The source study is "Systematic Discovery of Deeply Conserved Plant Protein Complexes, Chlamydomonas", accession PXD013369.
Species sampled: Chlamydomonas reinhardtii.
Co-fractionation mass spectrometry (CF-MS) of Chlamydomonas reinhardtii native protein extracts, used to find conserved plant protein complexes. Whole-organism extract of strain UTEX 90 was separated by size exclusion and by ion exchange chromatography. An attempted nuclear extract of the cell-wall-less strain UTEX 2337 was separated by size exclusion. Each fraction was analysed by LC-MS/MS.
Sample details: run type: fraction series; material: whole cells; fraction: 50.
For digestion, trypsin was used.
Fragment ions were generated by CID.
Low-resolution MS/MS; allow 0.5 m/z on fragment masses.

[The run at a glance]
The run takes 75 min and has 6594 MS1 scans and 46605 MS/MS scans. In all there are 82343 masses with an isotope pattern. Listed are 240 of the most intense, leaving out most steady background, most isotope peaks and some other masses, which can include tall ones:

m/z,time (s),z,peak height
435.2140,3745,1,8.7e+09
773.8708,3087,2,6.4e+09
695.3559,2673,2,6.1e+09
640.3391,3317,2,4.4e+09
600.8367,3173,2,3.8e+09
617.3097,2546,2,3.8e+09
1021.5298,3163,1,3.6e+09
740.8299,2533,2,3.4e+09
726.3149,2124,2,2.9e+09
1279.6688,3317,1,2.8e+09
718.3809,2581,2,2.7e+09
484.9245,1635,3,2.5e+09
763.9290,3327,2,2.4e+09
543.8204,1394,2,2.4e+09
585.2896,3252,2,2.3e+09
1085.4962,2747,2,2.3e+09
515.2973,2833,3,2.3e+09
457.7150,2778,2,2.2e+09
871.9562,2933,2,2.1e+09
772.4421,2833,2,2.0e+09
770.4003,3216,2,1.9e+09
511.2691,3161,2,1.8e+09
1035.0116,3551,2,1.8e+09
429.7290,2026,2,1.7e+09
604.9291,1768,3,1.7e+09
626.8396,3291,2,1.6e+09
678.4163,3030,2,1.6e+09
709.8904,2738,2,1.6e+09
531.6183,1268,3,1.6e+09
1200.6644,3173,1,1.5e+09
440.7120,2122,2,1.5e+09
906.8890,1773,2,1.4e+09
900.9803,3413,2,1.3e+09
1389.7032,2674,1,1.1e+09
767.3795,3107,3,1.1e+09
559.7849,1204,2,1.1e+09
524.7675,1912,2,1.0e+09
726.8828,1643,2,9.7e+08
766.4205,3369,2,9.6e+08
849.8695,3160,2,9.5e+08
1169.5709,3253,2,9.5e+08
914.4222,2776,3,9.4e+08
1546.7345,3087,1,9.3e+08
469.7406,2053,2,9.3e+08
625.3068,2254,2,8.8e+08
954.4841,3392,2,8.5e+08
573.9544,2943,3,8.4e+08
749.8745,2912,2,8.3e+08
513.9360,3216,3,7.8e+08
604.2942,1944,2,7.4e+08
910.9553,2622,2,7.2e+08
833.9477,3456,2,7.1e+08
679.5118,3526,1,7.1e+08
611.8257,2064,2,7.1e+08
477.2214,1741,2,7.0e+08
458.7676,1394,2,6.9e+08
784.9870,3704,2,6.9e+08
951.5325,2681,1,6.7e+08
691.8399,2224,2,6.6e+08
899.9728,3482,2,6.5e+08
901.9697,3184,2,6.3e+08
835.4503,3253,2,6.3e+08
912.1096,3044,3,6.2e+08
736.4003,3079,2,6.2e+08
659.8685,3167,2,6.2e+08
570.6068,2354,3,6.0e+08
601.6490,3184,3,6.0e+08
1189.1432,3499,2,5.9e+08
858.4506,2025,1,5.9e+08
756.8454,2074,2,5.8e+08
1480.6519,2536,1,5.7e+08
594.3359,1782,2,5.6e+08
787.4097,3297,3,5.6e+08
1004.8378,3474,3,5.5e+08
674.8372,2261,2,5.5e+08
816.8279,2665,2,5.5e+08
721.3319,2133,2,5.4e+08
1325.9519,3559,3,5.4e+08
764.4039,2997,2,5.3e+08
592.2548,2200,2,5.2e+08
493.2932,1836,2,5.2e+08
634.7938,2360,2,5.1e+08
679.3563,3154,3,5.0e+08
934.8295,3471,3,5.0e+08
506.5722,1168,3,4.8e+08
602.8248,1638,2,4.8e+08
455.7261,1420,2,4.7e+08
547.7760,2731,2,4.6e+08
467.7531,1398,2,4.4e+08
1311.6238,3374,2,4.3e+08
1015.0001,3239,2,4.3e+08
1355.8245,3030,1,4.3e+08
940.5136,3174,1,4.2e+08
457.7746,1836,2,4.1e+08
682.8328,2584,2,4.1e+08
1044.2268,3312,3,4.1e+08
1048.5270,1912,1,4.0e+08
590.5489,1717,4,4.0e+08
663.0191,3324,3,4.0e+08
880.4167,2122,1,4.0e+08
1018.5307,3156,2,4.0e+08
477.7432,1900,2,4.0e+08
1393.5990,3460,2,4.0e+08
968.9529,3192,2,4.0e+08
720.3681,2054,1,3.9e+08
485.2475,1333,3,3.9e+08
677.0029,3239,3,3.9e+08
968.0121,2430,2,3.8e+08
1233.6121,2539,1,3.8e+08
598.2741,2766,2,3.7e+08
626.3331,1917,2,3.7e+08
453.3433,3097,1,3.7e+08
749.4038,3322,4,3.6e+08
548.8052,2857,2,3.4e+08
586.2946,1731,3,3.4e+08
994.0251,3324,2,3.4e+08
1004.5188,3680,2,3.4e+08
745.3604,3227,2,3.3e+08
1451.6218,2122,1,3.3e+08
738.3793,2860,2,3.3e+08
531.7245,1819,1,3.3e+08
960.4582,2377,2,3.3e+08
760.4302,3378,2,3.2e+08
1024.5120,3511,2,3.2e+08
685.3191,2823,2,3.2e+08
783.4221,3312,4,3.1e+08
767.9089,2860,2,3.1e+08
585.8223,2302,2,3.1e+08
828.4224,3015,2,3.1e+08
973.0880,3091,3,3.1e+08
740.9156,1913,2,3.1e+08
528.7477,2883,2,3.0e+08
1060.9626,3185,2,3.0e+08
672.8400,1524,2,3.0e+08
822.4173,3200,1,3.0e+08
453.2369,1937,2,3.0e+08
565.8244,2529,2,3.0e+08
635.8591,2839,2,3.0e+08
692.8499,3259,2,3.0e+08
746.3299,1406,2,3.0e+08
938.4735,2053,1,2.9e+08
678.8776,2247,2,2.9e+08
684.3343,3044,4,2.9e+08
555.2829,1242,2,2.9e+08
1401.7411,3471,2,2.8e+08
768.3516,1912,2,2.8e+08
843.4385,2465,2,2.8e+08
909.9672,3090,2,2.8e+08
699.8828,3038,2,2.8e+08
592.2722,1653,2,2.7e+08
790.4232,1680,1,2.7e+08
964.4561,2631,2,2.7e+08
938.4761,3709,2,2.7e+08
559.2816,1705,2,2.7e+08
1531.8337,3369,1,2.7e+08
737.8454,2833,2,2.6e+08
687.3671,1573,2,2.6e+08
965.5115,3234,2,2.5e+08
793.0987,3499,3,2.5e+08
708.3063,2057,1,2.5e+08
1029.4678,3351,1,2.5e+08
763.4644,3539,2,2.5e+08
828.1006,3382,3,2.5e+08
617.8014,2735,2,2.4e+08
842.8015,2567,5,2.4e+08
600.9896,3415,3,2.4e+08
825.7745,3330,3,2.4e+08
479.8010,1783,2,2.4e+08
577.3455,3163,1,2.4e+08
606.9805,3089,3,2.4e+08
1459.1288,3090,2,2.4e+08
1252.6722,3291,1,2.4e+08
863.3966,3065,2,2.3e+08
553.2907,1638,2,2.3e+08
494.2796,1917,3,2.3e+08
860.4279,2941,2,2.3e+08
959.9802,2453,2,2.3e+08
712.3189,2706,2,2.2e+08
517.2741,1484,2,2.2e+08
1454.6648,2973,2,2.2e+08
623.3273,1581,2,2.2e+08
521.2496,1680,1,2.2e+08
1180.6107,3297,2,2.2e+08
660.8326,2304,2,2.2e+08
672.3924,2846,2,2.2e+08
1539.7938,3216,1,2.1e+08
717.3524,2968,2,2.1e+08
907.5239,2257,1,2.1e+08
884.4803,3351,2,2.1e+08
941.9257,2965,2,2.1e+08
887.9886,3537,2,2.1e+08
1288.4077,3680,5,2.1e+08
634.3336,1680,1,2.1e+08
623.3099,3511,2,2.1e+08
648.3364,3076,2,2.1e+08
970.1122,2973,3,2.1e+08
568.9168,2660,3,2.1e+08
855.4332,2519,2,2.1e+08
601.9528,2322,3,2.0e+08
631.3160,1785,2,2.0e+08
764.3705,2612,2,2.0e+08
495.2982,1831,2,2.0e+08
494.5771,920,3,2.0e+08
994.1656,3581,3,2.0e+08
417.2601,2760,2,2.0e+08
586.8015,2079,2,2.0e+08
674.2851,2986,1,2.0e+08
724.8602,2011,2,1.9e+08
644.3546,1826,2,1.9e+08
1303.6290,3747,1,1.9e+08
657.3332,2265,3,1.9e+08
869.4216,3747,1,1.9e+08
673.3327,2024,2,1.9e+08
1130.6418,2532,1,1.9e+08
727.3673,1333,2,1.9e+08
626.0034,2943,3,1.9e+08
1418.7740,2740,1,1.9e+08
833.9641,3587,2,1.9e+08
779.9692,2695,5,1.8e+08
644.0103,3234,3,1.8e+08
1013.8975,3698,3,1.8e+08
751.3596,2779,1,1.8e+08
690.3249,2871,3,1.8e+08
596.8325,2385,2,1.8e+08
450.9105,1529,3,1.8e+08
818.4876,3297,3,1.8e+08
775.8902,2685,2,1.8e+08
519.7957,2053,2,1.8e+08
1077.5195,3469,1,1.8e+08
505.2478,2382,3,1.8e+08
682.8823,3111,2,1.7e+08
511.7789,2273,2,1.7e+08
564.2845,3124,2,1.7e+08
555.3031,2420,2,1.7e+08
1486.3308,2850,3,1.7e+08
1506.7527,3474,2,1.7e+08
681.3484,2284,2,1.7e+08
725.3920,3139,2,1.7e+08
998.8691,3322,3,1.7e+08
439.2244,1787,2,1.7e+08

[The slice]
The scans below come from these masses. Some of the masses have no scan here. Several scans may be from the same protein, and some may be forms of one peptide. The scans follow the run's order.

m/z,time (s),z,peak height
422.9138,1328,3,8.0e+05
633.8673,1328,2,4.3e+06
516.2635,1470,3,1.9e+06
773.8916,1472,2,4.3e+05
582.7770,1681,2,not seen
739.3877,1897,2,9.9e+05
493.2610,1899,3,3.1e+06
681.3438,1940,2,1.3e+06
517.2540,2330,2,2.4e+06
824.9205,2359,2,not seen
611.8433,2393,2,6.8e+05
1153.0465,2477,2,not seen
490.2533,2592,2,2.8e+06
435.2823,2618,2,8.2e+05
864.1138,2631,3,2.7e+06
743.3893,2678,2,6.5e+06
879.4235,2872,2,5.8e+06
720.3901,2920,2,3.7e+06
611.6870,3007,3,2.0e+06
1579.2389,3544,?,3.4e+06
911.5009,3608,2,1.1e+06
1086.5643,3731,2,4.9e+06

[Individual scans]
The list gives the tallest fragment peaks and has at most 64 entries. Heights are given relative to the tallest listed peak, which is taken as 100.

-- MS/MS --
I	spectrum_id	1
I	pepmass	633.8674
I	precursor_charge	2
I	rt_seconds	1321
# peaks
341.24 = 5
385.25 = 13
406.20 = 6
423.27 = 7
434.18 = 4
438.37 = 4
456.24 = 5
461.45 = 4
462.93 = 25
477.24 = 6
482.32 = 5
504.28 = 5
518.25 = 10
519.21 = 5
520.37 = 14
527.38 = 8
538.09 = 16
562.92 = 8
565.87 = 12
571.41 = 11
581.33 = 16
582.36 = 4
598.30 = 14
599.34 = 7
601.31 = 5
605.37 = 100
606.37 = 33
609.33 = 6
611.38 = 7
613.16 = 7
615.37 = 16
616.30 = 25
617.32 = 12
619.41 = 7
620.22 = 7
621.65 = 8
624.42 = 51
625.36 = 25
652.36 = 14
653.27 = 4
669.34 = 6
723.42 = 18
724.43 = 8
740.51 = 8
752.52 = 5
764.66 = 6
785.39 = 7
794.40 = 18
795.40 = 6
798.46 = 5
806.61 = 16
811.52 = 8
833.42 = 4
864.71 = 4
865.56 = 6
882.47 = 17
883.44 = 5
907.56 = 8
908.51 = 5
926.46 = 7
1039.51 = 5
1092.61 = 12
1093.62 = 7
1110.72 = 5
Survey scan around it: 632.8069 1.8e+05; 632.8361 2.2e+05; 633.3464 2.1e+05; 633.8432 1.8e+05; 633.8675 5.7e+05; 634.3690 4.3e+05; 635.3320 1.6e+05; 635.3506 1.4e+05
Ions assigned: 385.25 y3 +PLR | 740.51 y7 | 811.52 y8 +A | 406.20 y8++ | 462.93 y9++ +L | 562.92 y11++ +AE | 456.24 b5 | 882.47 b10 | 1092.61 b12 +PL | 581.33 y5-NH3 | 723.42 y7-NH3 | 794.40 y8-NH3 | 907.56 y9-NH3 | 438.37 b5-H2O | 527.38 y10++ or b6 | 598.30 b7 or y5 | 624.42 precursor-H2O++ | 582.36 y5-NH3 M+1 | 724.43 y7-NH3 M+1 | 795.40 y8-NH3 M+1 | 883.44 b10 M+1 | 908.51 y9-NH3 M+1 | 1093.62 b12 M+1
First choice: AAAELAAAGRPLR
Probability: 0.99
Lower-ranked matches: -

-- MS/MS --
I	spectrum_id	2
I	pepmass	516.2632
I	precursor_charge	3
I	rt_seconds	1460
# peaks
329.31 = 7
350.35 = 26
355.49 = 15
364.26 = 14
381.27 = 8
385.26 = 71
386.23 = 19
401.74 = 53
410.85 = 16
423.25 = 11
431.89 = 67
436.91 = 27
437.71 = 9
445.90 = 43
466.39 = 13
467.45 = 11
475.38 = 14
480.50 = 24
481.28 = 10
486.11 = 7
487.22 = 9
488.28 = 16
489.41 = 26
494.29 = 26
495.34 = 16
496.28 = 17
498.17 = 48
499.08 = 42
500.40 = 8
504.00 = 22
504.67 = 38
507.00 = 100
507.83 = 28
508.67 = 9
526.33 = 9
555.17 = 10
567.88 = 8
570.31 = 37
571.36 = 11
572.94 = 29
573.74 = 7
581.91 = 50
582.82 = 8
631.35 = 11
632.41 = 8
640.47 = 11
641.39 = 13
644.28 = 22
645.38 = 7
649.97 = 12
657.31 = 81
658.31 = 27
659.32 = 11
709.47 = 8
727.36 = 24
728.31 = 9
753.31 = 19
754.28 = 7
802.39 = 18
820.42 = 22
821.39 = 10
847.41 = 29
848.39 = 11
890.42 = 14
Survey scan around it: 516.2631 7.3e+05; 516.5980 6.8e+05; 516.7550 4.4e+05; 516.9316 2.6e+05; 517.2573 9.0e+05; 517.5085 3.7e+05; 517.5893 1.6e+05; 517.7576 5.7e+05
Ions assigned: 385.26 y3 +PLR | 570.31 y5 +GQ | 657.31 y6 +S | 329.31 y6++ | 820.42 y7 +Y | 410.85 y7++ | 649.97 y11++ | 727.36 b6 | 364.26 b6++ | 890.42 b7 +Y | 445.90 b7++ | 489.41 b8++ +S | 581.91 b10++ +GQ | 496.28 y4-NH3 or b4-H2O | 386.23 y3 M+1 | 571.36 y5 M+1 | 658.31 y6 M+1 | 728.31 b6 M+1 | 821.39 y7 M+1
First choice: FTQHNVYSGQPLR
Probability: 0.90
Lower-ranked matches: -

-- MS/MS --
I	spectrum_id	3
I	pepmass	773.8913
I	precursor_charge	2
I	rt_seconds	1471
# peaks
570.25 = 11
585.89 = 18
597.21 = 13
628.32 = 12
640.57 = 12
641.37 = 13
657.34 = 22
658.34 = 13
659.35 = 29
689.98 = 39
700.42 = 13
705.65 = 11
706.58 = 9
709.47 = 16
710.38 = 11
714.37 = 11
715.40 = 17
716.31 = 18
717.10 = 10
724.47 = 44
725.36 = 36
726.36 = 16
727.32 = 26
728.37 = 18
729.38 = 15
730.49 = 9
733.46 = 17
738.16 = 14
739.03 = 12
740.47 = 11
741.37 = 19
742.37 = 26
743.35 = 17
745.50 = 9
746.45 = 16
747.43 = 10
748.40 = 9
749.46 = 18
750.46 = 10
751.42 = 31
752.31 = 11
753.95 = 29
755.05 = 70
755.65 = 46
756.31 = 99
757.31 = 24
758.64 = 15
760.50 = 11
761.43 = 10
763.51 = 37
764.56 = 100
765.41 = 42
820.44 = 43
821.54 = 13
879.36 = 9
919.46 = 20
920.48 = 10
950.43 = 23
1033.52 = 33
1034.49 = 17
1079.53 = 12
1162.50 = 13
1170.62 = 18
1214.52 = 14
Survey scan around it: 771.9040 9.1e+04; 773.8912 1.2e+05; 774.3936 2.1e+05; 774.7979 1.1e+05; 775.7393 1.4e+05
Same neutral mass as scan 2, in a different charge state and at about the same time. Shared peaks include that scan's b6, y5, y6 and y7.
Ions assigned: 570.25 y5 | 657.34 y6 +S | 820.44 y7 +Y | 919.46 y8 +V | 1033.52 y9 +N | 1170.62 y10 +H | 585.89 y10++ | 700.42 y12++ +TQ | 628.32 b5 | 727.32 b6 +V | 1162.50 b10 | 764.56 precursor-H2O++ | 821.54 y7 M+1 | 920.48 y8 M+1
First choice: FTQHNVYSGQPLR
Probability: 0.99
Lower-ranked matches: -

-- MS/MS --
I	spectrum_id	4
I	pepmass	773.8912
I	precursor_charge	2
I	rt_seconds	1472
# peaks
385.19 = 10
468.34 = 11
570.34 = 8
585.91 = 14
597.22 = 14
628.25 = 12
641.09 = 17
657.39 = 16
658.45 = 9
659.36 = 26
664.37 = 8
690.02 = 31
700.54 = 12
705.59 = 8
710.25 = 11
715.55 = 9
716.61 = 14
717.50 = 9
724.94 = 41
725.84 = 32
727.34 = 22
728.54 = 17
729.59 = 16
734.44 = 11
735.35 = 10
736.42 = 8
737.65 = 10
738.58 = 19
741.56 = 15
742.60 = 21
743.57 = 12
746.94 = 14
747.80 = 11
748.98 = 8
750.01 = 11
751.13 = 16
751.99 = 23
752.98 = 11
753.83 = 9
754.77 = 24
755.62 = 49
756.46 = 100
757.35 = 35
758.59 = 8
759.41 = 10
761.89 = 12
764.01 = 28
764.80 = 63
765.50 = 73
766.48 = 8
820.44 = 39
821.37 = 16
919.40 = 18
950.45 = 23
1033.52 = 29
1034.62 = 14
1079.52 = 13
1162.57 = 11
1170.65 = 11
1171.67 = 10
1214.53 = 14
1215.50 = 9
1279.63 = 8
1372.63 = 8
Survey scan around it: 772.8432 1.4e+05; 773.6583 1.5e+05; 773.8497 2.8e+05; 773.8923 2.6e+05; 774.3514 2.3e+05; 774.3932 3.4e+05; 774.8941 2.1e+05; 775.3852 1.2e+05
Same neutral mass as scan 2, in a different charge state and at about the same time. Recurring here: that scan's b6, y3, y5, y6 and y7.
Ions assigned: 385.19 y3 +PLR | 570.34 y5 +GQ | 657.39 y6 +S | 820.44 y7 +Y | 919.40 y8 +V | 1033.52 y9 +N | 1170.65 y10 +H | 585.91 y10++ | 700.54 y12++ +TQ | 628.25 b5 | 727.34 b6 +V | 1162.57 b10 | 1372.63 b12 +PL | 710.25 b6-NH3 | 764.80 precursor-H2O++ | 658.45 y6 M+1 | 821.37 y7 M+1 | 1034.62 y9 M+1
First choice: FTQHNVYSGQPLR
Probability: 0.99
Lower-ranked matches: -

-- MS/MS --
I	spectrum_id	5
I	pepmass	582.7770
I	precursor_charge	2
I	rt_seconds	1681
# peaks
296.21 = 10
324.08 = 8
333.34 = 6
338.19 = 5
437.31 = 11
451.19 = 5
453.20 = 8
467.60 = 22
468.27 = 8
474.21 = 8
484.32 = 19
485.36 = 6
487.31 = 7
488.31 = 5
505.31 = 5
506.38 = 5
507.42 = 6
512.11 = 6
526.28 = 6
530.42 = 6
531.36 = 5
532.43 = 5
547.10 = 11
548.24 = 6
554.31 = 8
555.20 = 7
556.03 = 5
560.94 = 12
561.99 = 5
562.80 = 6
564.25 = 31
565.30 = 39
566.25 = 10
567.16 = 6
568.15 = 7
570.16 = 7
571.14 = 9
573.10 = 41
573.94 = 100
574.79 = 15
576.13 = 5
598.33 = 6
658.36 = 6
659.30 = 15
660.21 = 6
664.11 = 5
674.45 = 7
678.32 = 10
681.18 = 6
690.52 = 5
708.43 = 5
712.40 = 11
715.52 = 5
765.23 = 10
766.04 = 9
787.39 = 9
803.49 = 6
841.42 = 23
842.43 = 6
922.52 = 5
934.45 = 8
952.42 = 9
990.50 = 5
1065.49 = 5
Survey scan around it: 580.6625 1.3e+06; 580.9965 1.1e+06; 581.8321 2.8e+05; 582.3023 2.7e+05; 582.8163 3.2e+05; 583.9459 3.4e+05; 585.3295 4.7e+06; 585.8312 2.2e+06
Ions assigned: 484.32 y4 | 598.33 y5 +N | 712.40 y6 +N | 841.42 y7 +E | 324.08 b2 +C(cam)Y | 453.20 b3 +E | 681.18 b5 +NN | 990.50 b8 +PLV | 664.11 b5-NH3 | 296.21 a2 | 573.94 precursor-H2O++ | 485.36 y4 M+1 | 842.43 y7 M+1
First choice: C(cam)YENNPLVR
Probability: 0.98
Lower-ranked matches: -

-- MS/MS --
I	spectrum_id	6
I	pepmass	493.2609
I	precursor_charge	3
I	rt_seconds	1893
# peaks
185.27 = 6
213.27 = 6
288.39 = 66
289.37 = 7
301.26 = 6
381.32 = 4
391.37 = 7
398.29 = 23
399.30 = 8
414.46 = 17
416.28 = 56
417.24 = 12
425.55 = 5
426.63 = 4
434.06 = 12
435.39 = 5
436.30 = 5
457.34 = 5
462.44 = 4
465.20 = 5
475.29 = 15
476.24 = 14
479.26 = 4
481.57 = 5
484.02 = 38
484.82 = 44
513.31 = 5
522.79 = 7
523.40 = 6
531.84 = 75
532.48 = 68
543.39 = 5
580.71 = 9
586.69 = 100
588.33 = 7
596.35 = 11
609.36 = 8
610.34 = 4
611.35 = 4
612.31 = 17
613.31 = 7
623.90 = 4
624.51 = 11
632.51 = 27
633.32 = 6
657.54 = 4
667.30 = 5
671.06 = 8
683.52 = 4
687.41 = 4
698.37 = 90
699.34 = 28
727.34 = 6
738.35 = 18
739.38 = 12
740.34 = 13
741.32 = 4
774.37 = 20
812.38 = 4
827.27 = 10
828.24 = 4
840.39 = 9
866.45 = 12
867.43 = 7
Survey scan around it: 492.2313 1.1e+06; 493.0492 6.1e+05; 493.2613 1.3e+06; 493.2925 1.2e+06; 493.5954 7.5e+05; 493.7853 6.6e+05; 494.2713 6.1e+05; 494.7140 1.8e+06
Ions assigned: 609.36 y5 | 738.35 y6 +E | 866.45 y7 +K | 434.06 y7++ | 531.84 y9++ +PV | 671.06 y11++ +YD | 416.28 b3 +HYD | 513.31 b4 +P | 612.31 b5 +V | 740.34 b6 +K | 417.24 b3 M+1 | 610.34 y5 M+1 | 613.31 b5 M+1 | 741.32 b6 M+1 | 867.43 y7 M+1
First choice: HYDPVKETLTFK
Probability: 0.99
Lower-ranked matches: -

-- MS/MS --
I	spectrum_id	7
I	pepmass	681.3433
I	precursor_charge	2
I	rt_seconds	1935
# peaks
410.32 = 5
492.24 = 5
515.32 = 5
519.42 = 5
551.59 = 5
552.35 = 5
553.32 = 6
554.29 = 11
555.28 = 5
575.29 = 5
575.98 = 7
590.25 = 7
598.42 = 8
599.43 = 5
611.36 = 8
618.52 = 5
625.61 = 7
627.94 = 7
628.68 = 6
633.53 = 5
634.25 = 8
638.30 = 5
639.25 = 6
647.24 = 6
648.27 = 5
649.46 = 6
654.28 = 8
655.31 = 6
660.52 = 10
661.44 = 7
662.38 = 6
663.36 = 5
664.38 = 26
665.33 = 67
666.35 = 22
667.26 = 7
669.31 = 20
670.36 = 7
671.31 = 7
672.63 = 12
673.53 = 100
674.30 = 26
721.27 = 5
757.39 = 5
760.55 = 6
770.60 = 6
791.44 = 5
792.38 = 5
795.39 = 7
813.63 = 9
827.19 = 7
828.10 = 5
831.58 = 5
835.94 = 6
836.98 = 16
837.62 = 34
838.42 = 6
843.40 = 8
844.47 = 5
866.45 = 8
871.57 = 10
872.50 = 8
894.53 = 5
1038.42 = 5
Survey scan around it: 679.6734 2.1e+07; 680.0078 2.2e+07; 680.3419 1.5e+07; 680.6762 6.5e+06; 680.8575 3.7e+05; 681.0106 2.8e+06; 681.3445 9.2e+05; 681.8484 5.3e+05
Ions assigned: none
First choice: no peptide assigned

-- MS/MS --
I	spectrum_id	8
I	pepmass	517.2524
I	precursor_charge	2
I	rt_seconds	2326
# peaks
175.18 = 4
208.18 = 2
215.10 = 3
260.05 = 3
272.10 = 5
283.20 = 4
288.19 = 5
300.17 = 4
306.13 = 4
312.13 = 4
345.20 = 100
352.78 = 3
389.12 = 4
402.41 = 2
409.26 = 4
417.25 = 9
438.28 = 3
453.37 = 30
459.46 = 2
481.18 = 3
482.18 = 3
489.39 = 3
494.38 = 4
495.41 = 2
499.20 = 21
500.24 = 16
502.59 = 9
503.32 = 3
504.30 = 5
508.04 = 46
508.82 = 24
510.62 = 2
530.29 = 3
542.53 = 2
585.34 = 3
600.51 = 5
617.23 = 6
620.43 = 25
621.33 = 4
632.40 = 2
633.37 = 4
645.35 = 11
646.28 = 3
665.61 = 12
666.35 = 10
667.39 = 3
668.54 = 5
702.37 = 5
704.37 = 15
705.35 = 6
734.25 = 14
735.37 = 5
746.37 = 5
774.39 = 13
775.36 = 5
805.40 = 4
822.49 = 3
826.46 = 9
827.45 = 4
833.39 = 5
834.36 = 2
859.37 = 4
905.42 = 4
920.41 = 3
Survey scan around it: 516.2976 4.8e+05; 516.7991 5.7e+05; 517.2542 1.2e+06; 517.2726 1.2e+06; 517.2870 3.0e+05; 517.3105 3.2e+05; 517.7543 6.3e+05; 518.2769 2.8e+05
Ions assigned: 175.18 y1 +R | 288.19 y2 +L | 417.25 y3 +E | 530.29 y4 +L | 645.35 y5 +D | 774.39 y6 +E | 905.42 y7 +M | 453.37 y7++ | 260.05 b3 +GAM | 389.12 b4 +E | 504.30 b5 +D | 617.23 b6 +L | 746.37 b7 +E | 859.37 b8 +L | 508.04 precursor-H2O++ | 646.28 y5 M+1 | 775.36 y6 M+1
First choice: GAMEDLELR
Probability: 0.99
Lower-ranked matches: -

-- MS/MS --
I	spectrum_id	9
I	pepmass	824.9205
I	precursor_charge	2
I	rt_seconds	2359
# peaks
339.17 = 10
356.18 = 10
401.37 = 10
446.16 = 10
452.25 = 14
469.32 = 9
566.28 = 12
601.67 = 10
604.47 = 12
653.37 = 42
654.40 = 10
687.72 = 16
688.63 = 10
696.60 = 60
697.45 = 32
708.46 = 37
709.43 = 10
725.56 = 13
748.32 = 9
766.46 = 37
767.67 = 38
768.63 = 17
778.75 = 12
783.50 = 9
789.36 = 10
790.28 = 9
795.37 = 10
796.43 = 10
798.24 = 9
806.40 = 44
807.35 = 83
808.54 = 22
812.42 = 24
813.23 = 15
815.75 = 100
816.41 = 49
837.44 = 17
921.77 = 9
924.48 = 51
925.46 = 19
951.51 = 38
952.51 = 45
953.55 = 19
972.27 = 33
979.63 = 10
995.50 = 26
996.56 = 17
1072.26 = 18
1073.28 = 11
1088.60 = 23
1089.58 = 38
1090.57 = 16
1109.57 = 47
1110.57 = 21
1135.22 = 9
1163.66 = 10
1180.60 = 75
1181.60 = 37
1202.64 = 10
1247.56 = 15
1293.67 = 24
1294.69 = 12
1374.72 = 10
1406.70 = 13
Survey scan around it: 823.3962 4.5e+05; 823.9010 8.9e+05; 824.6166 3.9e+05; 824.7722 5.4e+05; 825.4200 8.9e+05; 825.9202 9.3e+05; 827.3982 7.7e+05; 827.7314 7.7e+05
Ions assigned: 566.28 y5 | 653.37 y6 +S | 766.46 y7 +L | 837.44 y8 +A | 924.48 y9 +S | 995.50 y10 +A | 1109.57 y11 +N | 1180.60 y12 +A | 1293.67 y13 +I | 1406.70 y14 +L | 356.18 b3 +QNL | 469.32 b4 +I | 654.40 b6 +AN | 725.56 b7 +A | 812.42 b8 +S | 339.17 b3-NH3 | 452.25 b4-NH3 | 708.46 b7-NH3 | 795.37 b8-NH3 | 979.63 b10-NH3 | 815.75 precursor-H2O++ | 709.43 b7-NH3 M+1 | 813.23 b8 M+1 | 925.46 y9 M+1 | 1110.57 y11 M+1 | 1181.60 y12 M+1 | 1294.69 y13 M+1
First choice: QNLIANASALSTSC(cam)AK
Probability: 0.98
Lower-ranked matches: -

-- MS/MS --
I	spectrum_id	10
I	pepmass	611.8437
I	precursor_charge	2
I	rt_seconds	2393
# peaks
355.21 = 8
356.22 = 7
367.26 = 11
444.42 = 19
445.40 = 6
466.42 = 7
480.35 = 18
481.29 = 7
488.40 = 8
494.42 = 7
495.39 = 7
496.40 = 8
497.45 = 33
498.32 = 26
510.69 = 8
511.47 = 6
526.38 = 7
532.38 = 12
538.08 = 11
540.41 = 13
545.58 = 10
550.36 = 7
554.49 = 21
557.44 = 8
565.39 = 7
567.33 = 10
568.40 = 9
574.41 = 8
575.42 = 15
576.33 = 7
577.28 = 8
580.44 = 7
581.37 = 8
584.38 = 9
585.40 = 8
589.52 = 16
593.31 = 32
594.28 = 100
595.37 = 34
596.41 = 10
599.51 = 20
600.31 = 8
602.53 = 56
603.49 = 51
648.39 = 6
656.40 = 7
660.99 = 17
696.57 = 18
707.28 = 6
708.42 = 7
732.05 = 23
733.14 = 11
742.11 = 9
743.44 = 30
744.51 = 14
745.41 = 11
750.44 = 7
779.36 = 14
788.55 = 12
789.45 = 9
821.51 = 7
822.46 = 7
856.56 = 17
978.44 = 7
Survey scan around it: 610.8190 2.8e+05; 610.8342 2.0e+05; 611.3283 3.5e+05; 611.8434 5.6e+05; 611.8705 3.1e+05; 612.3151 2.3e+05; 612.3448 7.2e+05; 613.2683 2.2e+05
Ions assigned: 444.42 y4 | 557.44 y5 +I | 656.40 y6 +V | 743.44 y7 +S | 856.56 y8 +L | 497.45 y9++ +H | 554.49 y10++ +N | 367.26 b3 +DNH | 480.35 b4 +L | 567.33 b5 +S | 779.36 b7 +VI | 648.39 b6-H2O | 602.53 precursor-H2O++ | 445.40 y4 M+1 | 481.29 b4 M+1 | 744.51 y7 M+1
First choice: DNHLSVIPSLK
Probability: 0.99
Lower-ranked matches: -

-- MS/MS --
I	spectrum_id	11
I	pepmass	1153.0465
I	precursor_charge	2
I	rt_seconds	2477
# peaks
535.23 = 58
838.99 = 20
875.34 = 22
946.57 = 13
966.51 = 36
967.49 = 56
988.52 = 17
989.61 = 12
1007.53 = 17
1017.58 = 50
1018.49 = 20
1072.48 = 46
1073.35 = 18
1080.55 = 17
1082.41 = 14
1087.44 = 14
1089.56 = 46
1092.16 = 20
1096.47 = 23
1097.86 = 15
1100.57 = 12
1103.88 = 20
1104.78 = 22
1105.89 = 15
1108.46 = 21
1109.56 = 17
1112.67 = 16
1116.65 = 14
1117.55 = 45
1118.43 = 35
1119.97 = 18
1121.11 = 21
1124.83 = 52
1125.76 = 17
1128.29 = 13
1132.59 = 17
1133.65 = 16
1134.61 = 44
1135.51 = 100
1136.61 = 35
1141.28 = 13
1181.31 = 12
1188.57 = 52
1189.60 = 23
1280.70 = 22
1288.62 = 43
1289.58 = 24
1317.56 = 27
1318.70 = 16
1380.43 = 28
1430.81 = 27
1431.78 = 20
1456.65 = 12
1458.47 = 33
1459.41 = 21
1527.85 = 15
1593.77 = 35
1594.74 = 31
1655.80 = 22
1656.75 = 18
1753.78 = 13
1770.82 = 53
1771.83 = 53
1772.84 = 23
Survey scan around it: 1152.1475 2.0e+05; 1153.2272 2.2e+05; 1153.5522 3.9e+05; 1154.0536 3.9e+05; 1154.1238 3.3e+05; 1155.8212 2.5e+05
Ions assigned: 535.23 y4 | 1017.58 y9 | 1188.57 y11 +GN | 1317.56 y12 +E | 1430.81 y13 +L | 1593.77 y14 +Y | 875.34 b7 | 988.52 b8 +L | 1117.55 b9 +E | 1288.62 b11 +GN | 1456.65 b13 +PA | 1527.85 b14 +A | 1655.80 b15 +Q | 1770.82 b16 +D | 1100.57 b9-NH3 | 1753.78 b16-NH3 | 1089.56 a9 | 989.61 b8 M+1 | 1018.49 y9 M+1 | 1118.43 b9 M+1 | 1189.60 y11 M+1 | 1289.58 b11 M+1 | 1318.70 y12 M+1 | 1431.78 y13 M+1 | 1594.74 y14 M+1 | 1656.75 b15 M+1 | 1771.83 b16 M+1
First choice: HSLTC(cam)IYLEGNPAAQDPQYK
Probability: 0.90
Lower-ranked matches: -

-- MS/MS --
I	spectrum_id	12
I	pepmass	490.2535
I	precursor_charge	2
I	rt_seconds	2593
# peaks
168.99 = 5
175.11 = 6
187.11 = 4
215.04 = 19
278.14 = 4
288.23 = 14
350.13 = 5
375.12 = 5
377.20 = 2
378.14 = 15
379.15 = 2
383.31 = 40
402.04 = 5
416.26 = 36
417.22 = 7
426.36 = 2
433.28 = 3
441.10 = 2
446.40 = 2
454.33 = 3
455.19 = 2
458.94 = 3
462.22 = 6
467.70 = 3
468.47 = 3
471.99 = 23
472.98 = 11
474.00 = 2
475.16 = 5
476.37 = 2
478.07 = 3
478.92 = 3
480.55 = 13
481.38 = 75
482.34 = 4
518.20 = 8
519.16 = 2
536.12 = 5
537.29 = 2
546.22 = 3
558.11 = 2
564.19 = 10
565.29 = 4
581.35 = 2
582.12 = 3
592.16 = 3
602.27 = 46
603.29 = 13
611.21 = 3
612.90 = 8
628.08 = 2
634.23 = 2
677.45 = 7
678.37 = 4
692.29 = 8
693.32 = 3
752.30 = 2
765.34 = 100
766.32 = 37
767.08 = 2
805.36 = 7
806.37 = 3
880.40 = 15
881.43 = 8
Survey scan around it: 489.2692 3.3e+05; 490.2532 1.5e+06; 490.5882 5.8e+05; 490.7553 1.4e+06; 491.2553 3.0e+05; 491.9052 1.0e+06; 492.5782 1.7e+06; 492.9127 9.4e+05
Ions assigned: 175.11 y1 +R | 288.23 y2 +L | 416.26 y3 +Q | 602.27 y4 +W | 765.34 y5 +Y | 383.31 y5++ | 880.40 y6 +D | 215.04 b2 +VD | 378.14 b3 +Y | 564.19 b4 +W | 692.29 b5 +Q | 805.36 b6 +L | 546.22 b4-H2O | 187.11 a2 | 350.13 a3 | 481.38 precursor-H2O++ | 379.15 b3 M+1 | 417.22 y3 M+1 | 565.29 b4 M+1 | 603.29 y4 M+1 | 693.32 b5 M+1 | 766.32 y5 M+1 | 806.37 b6 M+1 | 881.43 y6 M+1
First choice: VDYWQLR
Probability: 0.99
Lower-ranked matches: -

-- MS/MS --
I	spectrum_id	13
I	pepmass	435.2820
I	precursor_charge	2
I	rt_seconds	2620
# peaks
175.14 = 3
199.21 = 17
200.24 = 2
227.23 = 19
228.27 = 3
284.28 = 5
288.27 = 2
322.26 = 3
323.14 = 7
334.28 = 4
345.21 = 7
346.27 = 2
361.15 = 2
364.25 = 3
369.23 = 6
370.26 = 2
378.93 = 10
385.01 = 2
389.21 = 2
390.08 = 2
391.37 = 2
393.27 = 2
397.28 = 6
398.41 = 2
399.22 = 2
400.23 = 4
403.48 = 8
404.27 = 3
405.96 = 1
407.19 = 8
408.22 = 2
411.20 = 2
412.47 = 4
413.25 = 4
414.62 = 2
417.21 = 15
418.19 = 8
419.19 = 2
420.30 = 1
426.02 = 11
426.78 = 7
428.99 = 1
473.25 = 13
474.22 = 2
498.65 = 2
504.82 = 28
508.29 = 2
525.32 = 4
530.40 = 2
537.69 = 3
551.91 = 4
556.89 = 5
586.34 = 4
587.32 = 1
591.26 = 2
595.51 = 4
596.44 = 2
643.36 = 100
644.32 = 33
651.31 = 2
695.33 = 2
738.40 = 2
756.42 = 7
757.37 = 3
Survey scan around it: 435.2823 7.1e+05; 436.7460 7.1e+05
Ions assigned: 175.14 y1 +R | 345.21 y3 +GL | 473.25 y4 +Q | 586.34 y5 +L | 643.36 y6 +G | 756.42 y7 +L | 378.93 y7++ | 227.23 b2 +IL | 284.28 b3 +G | 397.28 b4 +L | 525.32 b5 +Q | 738.40 y7-H2O | 199.21 a2 | 369.23 a4 | 426.02 precursor-H2O++ | 398.41 b4 M+1 | 474.22 y4 M+1 | 587.32 y5 M+1 | 644.32 y6 M+1 | 757.37 y7 M+1
First choice: ILGLQGLR
Probability: 0.99
Lower-ranked matches: -

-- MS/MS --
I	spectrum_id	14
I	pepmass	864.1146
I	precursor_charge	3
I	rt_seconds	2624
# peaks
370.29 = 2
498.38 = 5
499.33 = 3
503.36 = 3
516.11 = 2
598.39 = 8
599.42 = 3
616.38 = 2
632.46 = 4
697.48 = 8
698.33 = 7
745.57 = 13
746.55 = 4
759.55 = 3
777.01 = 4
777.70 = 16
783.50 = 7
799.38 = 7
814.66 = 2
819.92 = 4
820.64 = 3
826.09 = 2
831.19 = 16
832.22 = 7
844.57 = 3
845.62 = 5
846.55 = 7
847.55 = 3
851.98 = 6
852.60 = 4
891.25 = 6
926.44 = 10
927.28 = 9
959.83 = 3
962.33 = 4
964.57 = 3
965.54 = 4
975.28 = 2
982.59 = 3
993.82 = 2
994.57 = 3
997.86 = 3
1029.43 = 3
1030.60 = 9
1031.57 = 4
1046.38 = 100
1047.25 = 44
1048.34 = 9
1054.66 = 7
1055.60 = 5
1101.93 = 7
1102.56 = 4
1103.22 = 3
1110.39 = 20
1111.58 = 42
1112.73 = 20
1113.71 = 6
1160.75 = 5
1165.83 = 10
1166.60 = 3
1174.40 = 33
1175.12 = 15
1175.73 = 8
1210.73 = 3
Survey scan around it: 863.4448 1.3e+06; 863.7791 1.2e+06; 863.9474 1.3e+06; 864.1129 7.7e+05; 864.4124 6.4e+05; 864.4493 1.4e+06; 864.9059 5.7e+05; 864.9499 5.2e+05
Ions assigned: 503.36 y5 | 926.44 y22++ | 1046.38 y25++ +PAA | 1110.39 y26++ +Q | 1174.40 y27++ +Q | 370.29 b3 +LQQ | 498.38 b4 +Q | 964.57 b22++
First choice: LQQQPAAAAAAAAAAAVGHSNGGTEAGVK via the M+2 peak
Probability: 0.90
Lower-ranked matches: -

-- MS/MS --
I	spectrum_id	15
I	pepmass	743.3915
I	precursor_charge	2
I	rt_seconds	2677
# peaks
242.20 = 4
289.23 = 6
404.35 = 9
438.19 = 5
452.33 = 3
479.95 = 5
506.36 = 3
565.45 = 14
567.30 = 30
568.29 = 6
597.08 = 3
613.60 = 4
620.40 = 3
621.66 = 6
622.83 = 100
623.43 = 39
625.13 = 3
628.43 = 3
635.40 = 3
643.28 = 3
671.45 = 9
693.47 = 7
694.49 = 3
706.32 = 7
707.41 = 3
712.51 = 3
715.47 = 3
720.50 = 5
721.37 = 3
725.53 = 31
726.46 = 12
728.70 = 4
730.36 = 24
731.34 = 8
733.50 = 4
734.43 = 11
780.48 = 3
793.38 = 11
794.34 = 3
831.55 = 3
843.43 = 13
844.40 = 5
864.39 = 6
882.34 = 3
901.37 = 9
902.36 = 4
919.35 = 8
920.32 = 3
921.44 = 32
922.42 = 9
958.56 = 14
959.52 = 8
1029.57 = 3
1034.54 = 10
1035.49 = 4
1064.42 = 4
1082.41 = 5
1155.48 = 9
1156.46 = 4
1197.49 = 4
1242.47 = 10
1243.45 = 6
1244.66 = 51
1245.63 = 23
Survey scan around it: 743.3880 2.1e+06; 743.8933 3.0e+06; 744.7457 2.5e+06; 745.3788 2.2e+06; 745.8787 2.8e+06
Ions assigned: 506.36 y4 | 635.40 y5 +E | 706.32 y6 +A | 793.38 y7 +S | 864.39 y8 +A | 921.44 y9 +G | 1034.54 y10 +L | 1244.66 y12 +PL | 622.83 y12++ | 242.20 b2 +LQ | 452.33 b4 +PL | 565.45 b5 +L | 693.47 b7 +GA | 780.48 b8 +S | 734.43 precursor-H2O++ | 694.49 b7 M+1 | 707.41 y6 M+1 | 794.34 y7 M+1 | 922.42 y9 M+1 | 1035.49 y10 M+1 | 1245.63 y12 M+1
First choice: LQPLLGASAEEMAR
Probability: 0.99
Lower-ranked matches: -

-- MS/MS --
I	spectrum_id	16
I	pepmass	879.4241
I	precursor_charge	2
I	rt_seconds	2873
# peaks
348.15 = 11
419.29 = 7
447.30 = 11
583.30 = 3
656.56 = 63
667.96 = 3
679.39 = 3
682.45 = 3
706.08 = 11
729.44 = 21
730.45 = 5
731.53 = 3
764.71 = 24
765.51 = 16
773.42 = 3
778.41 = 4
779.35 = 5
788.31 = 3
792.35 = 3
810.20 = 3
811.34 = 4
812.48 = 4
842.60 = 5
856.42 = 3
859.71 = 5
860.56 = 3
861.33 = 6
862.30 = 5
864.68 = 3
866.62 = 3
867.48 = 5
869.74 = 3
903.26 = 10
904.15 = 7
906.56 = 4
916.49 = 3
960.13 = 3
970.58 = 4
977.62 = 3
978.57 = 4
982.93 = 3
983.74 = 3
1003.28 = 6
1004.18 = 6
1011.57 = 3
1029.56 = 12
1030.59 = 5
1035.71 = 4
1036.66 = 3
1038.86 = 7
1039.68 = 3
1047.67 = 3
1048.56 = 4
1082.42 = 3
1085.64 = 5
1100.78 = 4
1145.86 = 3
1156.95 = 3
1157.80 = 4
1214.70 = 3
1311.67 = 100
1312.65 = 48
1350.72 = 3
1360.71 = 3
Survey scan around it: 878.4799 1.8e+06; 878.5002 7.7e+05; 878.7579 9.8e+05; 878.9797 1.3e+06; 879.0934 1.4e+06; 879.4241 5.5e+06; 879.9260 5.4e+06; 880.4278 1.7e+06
Ions assigned: 729.44 y7 | 842.60 y8 +L | 970.58 y9 +Q | 1085.64 y10 +D | 1214.70 y11 +E | 1311.67 y12 +P | 656.56 y12++ | 706.08 y13++ +V | 348.15 b3 +AEF | 447.30 b4 +V | 916.49 b8 | 1029.56 b9 +L | 1011.57 b9-H2O | 419.29 a4 | 730.45 y7 M+1 | 1030.59 b9 M+1 | 1312.65 y12 M+1
First choice: AEFVPEDQLPEAMGPK
Probability: 0.99
Lower-ranked matches: -

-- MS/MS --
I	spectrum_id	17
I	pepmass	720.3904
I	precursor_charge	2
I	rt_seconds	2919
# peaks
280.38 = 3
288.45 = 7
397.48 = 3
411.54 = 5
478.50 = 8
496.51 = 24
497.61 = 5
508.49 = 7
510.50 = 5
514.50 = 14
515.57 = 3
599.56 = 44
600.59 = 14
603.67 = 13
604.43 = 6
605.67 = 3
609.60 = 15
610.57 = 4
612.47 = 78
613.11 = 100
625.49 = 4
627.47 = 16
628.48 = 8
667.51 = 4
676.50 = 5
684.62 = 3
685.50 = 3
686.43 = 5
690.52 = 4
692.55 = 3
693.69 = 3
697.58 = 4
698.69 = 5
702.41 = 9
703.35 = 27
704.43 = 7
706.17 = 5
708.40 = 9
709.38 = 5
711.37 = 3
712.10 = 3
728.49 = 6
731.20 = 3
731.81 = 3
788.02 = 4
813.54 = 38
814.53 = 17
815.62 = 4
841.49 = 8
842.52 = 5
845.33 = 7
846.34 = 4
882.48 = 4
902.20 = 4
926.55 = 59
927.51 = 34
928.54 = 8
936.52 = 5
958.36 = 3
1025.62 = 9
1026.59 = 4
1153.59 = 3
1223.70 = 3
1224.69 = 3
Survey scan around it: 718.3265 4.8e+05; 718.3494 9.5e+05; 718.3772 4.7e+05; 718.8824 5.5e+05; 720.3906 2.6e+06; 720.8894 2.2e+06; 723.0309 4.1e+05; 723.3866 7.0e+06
Ions assigned: 288.45 y2 +LR | 599.56 y5 +PVD | 813.54 y7 +VD | 926.55 y8 +I | 1025.62 y9 +V | 1223.70 y11 +PT | 612.47 y11++ | 514.50 b5 | 627.47 b6 +I | 841.49 b8 +VD | 603.67 y11-H2O++ | 496.51 b5-H2O | 609.60 b6-H2O | 708.40 b7-H2O | 497.61 b5-H2O M+1 | 515.57 b5 M+1 | 600.59 y5 M+1 | 610.57 b6-H2O M+1 | 628.48 b6 M+1 | 709.38 b7-H2O M+1 | 814.53 y7 M+1 | 842.52 b8 M+1 | 927.51 y8 M+1 | 1026.59 y9 M+1
First choice: SEPTVIVDPVDLR
Probability: 0.99
Lower-ranked matches: -

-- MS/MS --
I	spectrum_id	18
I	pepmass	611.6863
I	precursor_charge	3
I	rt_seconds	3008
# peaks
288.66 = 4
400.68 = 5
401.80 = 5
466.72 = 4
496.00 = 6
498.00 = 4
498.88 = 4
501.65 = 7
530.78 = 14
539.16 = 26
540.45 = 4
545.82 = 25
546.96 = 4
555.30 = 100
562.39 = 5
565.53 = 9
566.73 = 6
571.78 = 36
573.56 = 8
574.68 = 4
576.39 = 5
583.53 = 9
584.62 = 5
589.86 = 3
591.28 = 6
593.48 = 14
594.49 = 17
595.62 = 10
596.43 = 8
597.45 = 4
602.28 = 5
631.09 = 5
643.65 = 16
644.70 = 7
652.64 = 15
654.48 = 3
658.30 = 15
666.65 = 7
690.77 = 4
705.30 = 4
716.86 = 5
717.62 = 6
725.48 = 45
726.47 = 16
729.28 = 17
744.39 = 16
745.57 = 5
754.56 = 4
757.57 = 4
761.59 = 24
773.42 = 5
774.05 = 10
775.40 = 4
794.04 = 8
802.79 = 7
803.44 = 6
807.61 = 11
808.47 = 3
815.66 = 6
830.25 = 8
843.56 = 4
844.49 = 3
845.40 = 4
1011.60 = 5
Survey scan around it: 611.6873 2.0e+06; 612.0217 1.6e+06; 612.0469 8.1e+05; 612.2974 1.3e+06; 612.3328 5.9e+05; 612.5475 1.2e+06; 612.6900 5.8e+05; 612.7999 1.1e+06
Ions assigned: 643.65 y5 | 843.56 y7 +VT | 555.30 y10++ +PPA | 583.53 b5 | 654.48 b6 +A | 725.48 b7 +A | 496.00 b10++ +PPA | 652.64 b13++ +VTL | 830.25 b16++ +ELL | 565.53 b5-H2O | 644.70 y5 M+1 | 726.47 b7 M+1
First choice: KLEDPAAPPAVTLELLR
Probability: 0.99
Lower-ranked matches: -

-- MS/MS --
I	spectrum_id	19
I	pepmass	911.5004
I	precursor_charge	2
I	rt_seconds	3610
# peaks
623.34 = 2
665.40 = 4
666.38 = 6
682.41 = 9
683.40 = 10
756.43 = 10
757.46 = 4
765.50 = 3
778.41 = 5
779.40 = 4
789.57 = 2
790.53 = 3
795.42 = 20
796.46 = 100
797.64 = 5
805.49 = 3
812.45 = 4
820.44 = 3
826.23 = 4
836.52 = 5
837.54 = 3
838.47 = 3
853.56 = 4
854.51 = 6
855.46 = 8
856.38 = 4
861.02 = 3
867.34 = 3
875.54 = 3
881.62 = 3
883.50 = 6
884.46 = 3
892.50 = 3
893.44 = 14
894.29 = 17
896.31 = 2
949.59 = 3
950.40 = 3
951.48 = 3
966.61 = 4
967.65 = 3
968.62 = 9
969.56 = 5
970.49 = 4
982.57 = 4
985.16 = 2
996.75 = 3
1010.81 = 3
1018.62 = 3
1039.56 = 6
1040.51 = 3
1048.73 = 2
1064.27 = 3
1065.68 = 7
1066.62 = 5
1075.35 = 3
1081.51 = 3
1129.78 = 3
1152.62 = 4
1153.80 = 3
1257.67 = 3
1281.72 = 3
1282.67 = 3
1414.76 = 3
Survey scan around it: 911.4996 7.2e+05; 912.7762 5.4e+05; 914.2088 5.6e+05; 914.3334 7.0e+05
Ions assigned: none
First choice: unassigned

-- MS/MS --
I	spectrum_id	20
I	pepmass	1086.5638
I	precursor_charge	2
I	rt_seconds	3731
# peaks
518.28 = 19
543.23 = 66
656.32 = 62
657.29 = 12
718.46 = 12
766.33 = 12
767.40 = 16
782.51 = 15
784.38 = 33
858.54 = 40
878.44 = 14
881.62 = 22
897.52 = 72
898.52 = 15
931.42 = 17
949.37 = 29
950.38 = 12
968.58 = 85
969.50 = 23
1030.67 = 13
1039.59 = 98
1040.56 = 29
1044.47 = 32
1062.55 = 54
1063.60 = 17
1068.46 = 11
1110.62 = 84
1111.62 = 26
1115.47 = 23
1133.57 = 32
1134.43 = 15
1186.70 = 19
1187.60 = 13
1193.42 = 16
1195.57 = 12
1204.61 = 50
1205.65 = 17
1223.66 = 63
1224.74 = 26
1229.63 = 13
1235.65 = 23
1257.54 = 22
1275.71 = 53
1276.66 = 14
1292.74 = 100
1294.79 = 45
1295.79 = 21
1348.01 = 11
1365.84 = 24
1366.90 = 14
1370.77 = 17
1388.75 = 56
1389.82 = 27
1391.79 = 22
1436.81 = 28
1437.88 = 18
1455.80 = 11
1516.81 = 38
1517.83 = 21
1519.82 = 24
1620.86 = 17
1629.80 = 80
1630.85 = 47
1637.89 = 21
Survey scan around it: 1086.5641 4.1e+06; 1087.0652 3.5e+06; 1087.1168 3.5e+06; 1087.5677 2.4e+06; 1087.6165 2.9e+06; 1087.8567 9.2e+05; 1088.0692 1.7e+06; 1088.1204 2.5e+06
Ions assigned: 543.23 y5 | 656.32 y6 +L | 784.38 y7 +Q | 897.52 y8 +L | 968.58 y9 +A | 1039.59 y10 +A | 1110.62 y11 +A | 1223.66 y12 +L | 1294.79 y13 +A | 1365.84 y14 +A | 1436.81 y15 +A | 878.44 b9 | 949.37 b10 +A | 1062.55 b11 +L | 1133.57 b12 +A | 1204.61 b13 +A | 1275.71 b14 +A | 1388.75 b15 +L | 1516.81 b16 +Q | 1629.80 b17 +L | 766.33 y7-H2O | 767.40 y7-NH3 | 931.42 b10-H2O | 1044.47 b11-H2O | 1115.47 b12-H2O | 1257.54 b14-H2O | 1370.77 b15-H2O | 657.29 y6 M+1 | 898.52 y8 M+1 | 950.38 b10 M+1 | 969.50 y9 M+1 | 1040.56 y10 M+1 | 1063.60 b11 M+1 | 1111.62 y11 M+1 | 1134.43 b12 M+1 | 1224.74 y12 M+1 | 1276.66 b14 M+1 | 1295.79 y13 M+1 | 1366.90 y14 M+1 | 1389.82 b15 M+1 | 1437.88 y15 M+1 | 1517.83 b16 M+1 | 1630.85 b17 M+1
First choice: GATYDEVAAALAAALQLPDPSK
Probability: 0.99
Lower-ranked matches: -

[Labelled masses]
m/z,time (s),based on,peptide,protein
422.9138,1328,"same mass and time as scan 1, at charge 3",AAAELAAAGRPLR,ubiquitinyl hydrolase 1 (A0A2K3DKA3)
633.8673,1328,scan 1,AAAELAAAGRPLR,ubiquitinyl hydrolase 1 (A0A2K3DKA3)
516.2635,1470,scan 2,FTQHNVYSGQPLR,ubiquitinyl hydrolase 1 (A0A2K3DKA3)
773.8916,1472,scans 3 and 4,FTQHNVYSGQPLR,ubiquitinyl hydrolase 1 (A0A2K3DKA3)
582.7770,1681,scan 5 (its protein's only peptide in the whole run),C(cam)YENNPLVR,4-hydroxy-4-methyl-2-oxoglutarate aldolase (A0A2K3D0A3) (rests on one peptide)
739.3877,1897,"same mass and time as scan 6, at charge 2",HYDPVKETLTFK,ubiquitinyl hydrolase 1 (A0A2K3DKA3)
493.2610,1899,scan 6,HYDPVKETLTFK,ubiquitinyl hydrolase 1 (A0A2K3DKA3)
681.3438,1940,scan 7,no label,-
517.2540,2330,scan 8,GAMEDLELR,Protein phosphatase 1 regulatory subunit 7 (A8JDZ2)
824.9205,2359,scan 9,QNLIANASALSTSC(cam)AK,Protein phosphatase 1 regulatory subunit 7 (A8JDZ2)
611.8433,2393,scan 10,DNHLSVIPSLK,Protein phosphatase 1 regulatory subunit 7 (A8JDZ2)
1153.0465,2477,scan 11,HSLTC(cam)IYLEGNPAAQDPQYK,Protein phosphatase 1 regulatory subunit 7 (A8JDZ2)
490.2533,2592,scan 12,VDYWQLR,ubiquitinyl hydrolase 1 (A0A2K3DKA3)
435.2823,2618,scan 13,ILGLQGLR,Protein phosphatase 1 regulatory subunit 7 (A8JDZ2)
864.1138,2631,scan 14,LQQQPAAAAAAAAAAAVGHSNGGTEAGVK via the M+2 peak,ubiquitinyl hydrolase 1 (A0A2K3DKA3)
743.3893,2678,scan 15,LQPLLGASAEEMAR,ubiquitinyl hydrolase 1 (A0A2K3DKA3)
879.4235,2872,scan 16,AEFVPEDQLPEAMGPK,ubiquitinyl hydrolase 1 (A0A2K3DKA3)
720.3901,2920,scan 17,SEPTVIVDPVDLR,ubiquitinyl hydrolase 1 (A0A2K3DKA3)
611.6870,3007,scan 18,KLEDPAAPPAVTLELLR,ubiquitinyl hydrolase 1 (A0A2K3DKA3)
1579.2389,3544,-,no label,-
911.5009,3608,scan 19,no label,-
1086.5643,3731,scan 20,GATYDEVAAALAAALQLPDPSK,ubiquitinyl hydrolase 1 (A0A2K3DKA3)

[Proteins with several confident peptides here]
- Scans 1, 2, 3, 4, 6, 12, 14, 15, 16, 17, 18 and 20: 10 peptides of ubiquitinyl hydrolase 1 (CHLRE_07g336200v5, A0A2K3DKA3). These scans cover residues 717-728, 766-778, 828-866, 869-881, 966-994, 1050-1062, 1086-1108 and 1227-1240 of its 1335 residues.
- Scans 8, 9, 10, 11 and 13: 5 peptides of Protein phosphatase 1 regulatory subunit 7 (CHLRE_05g234655v5, A8JDZ2). These scans cover residues 41-48, 54-89 and 278-297 of its 315 residues.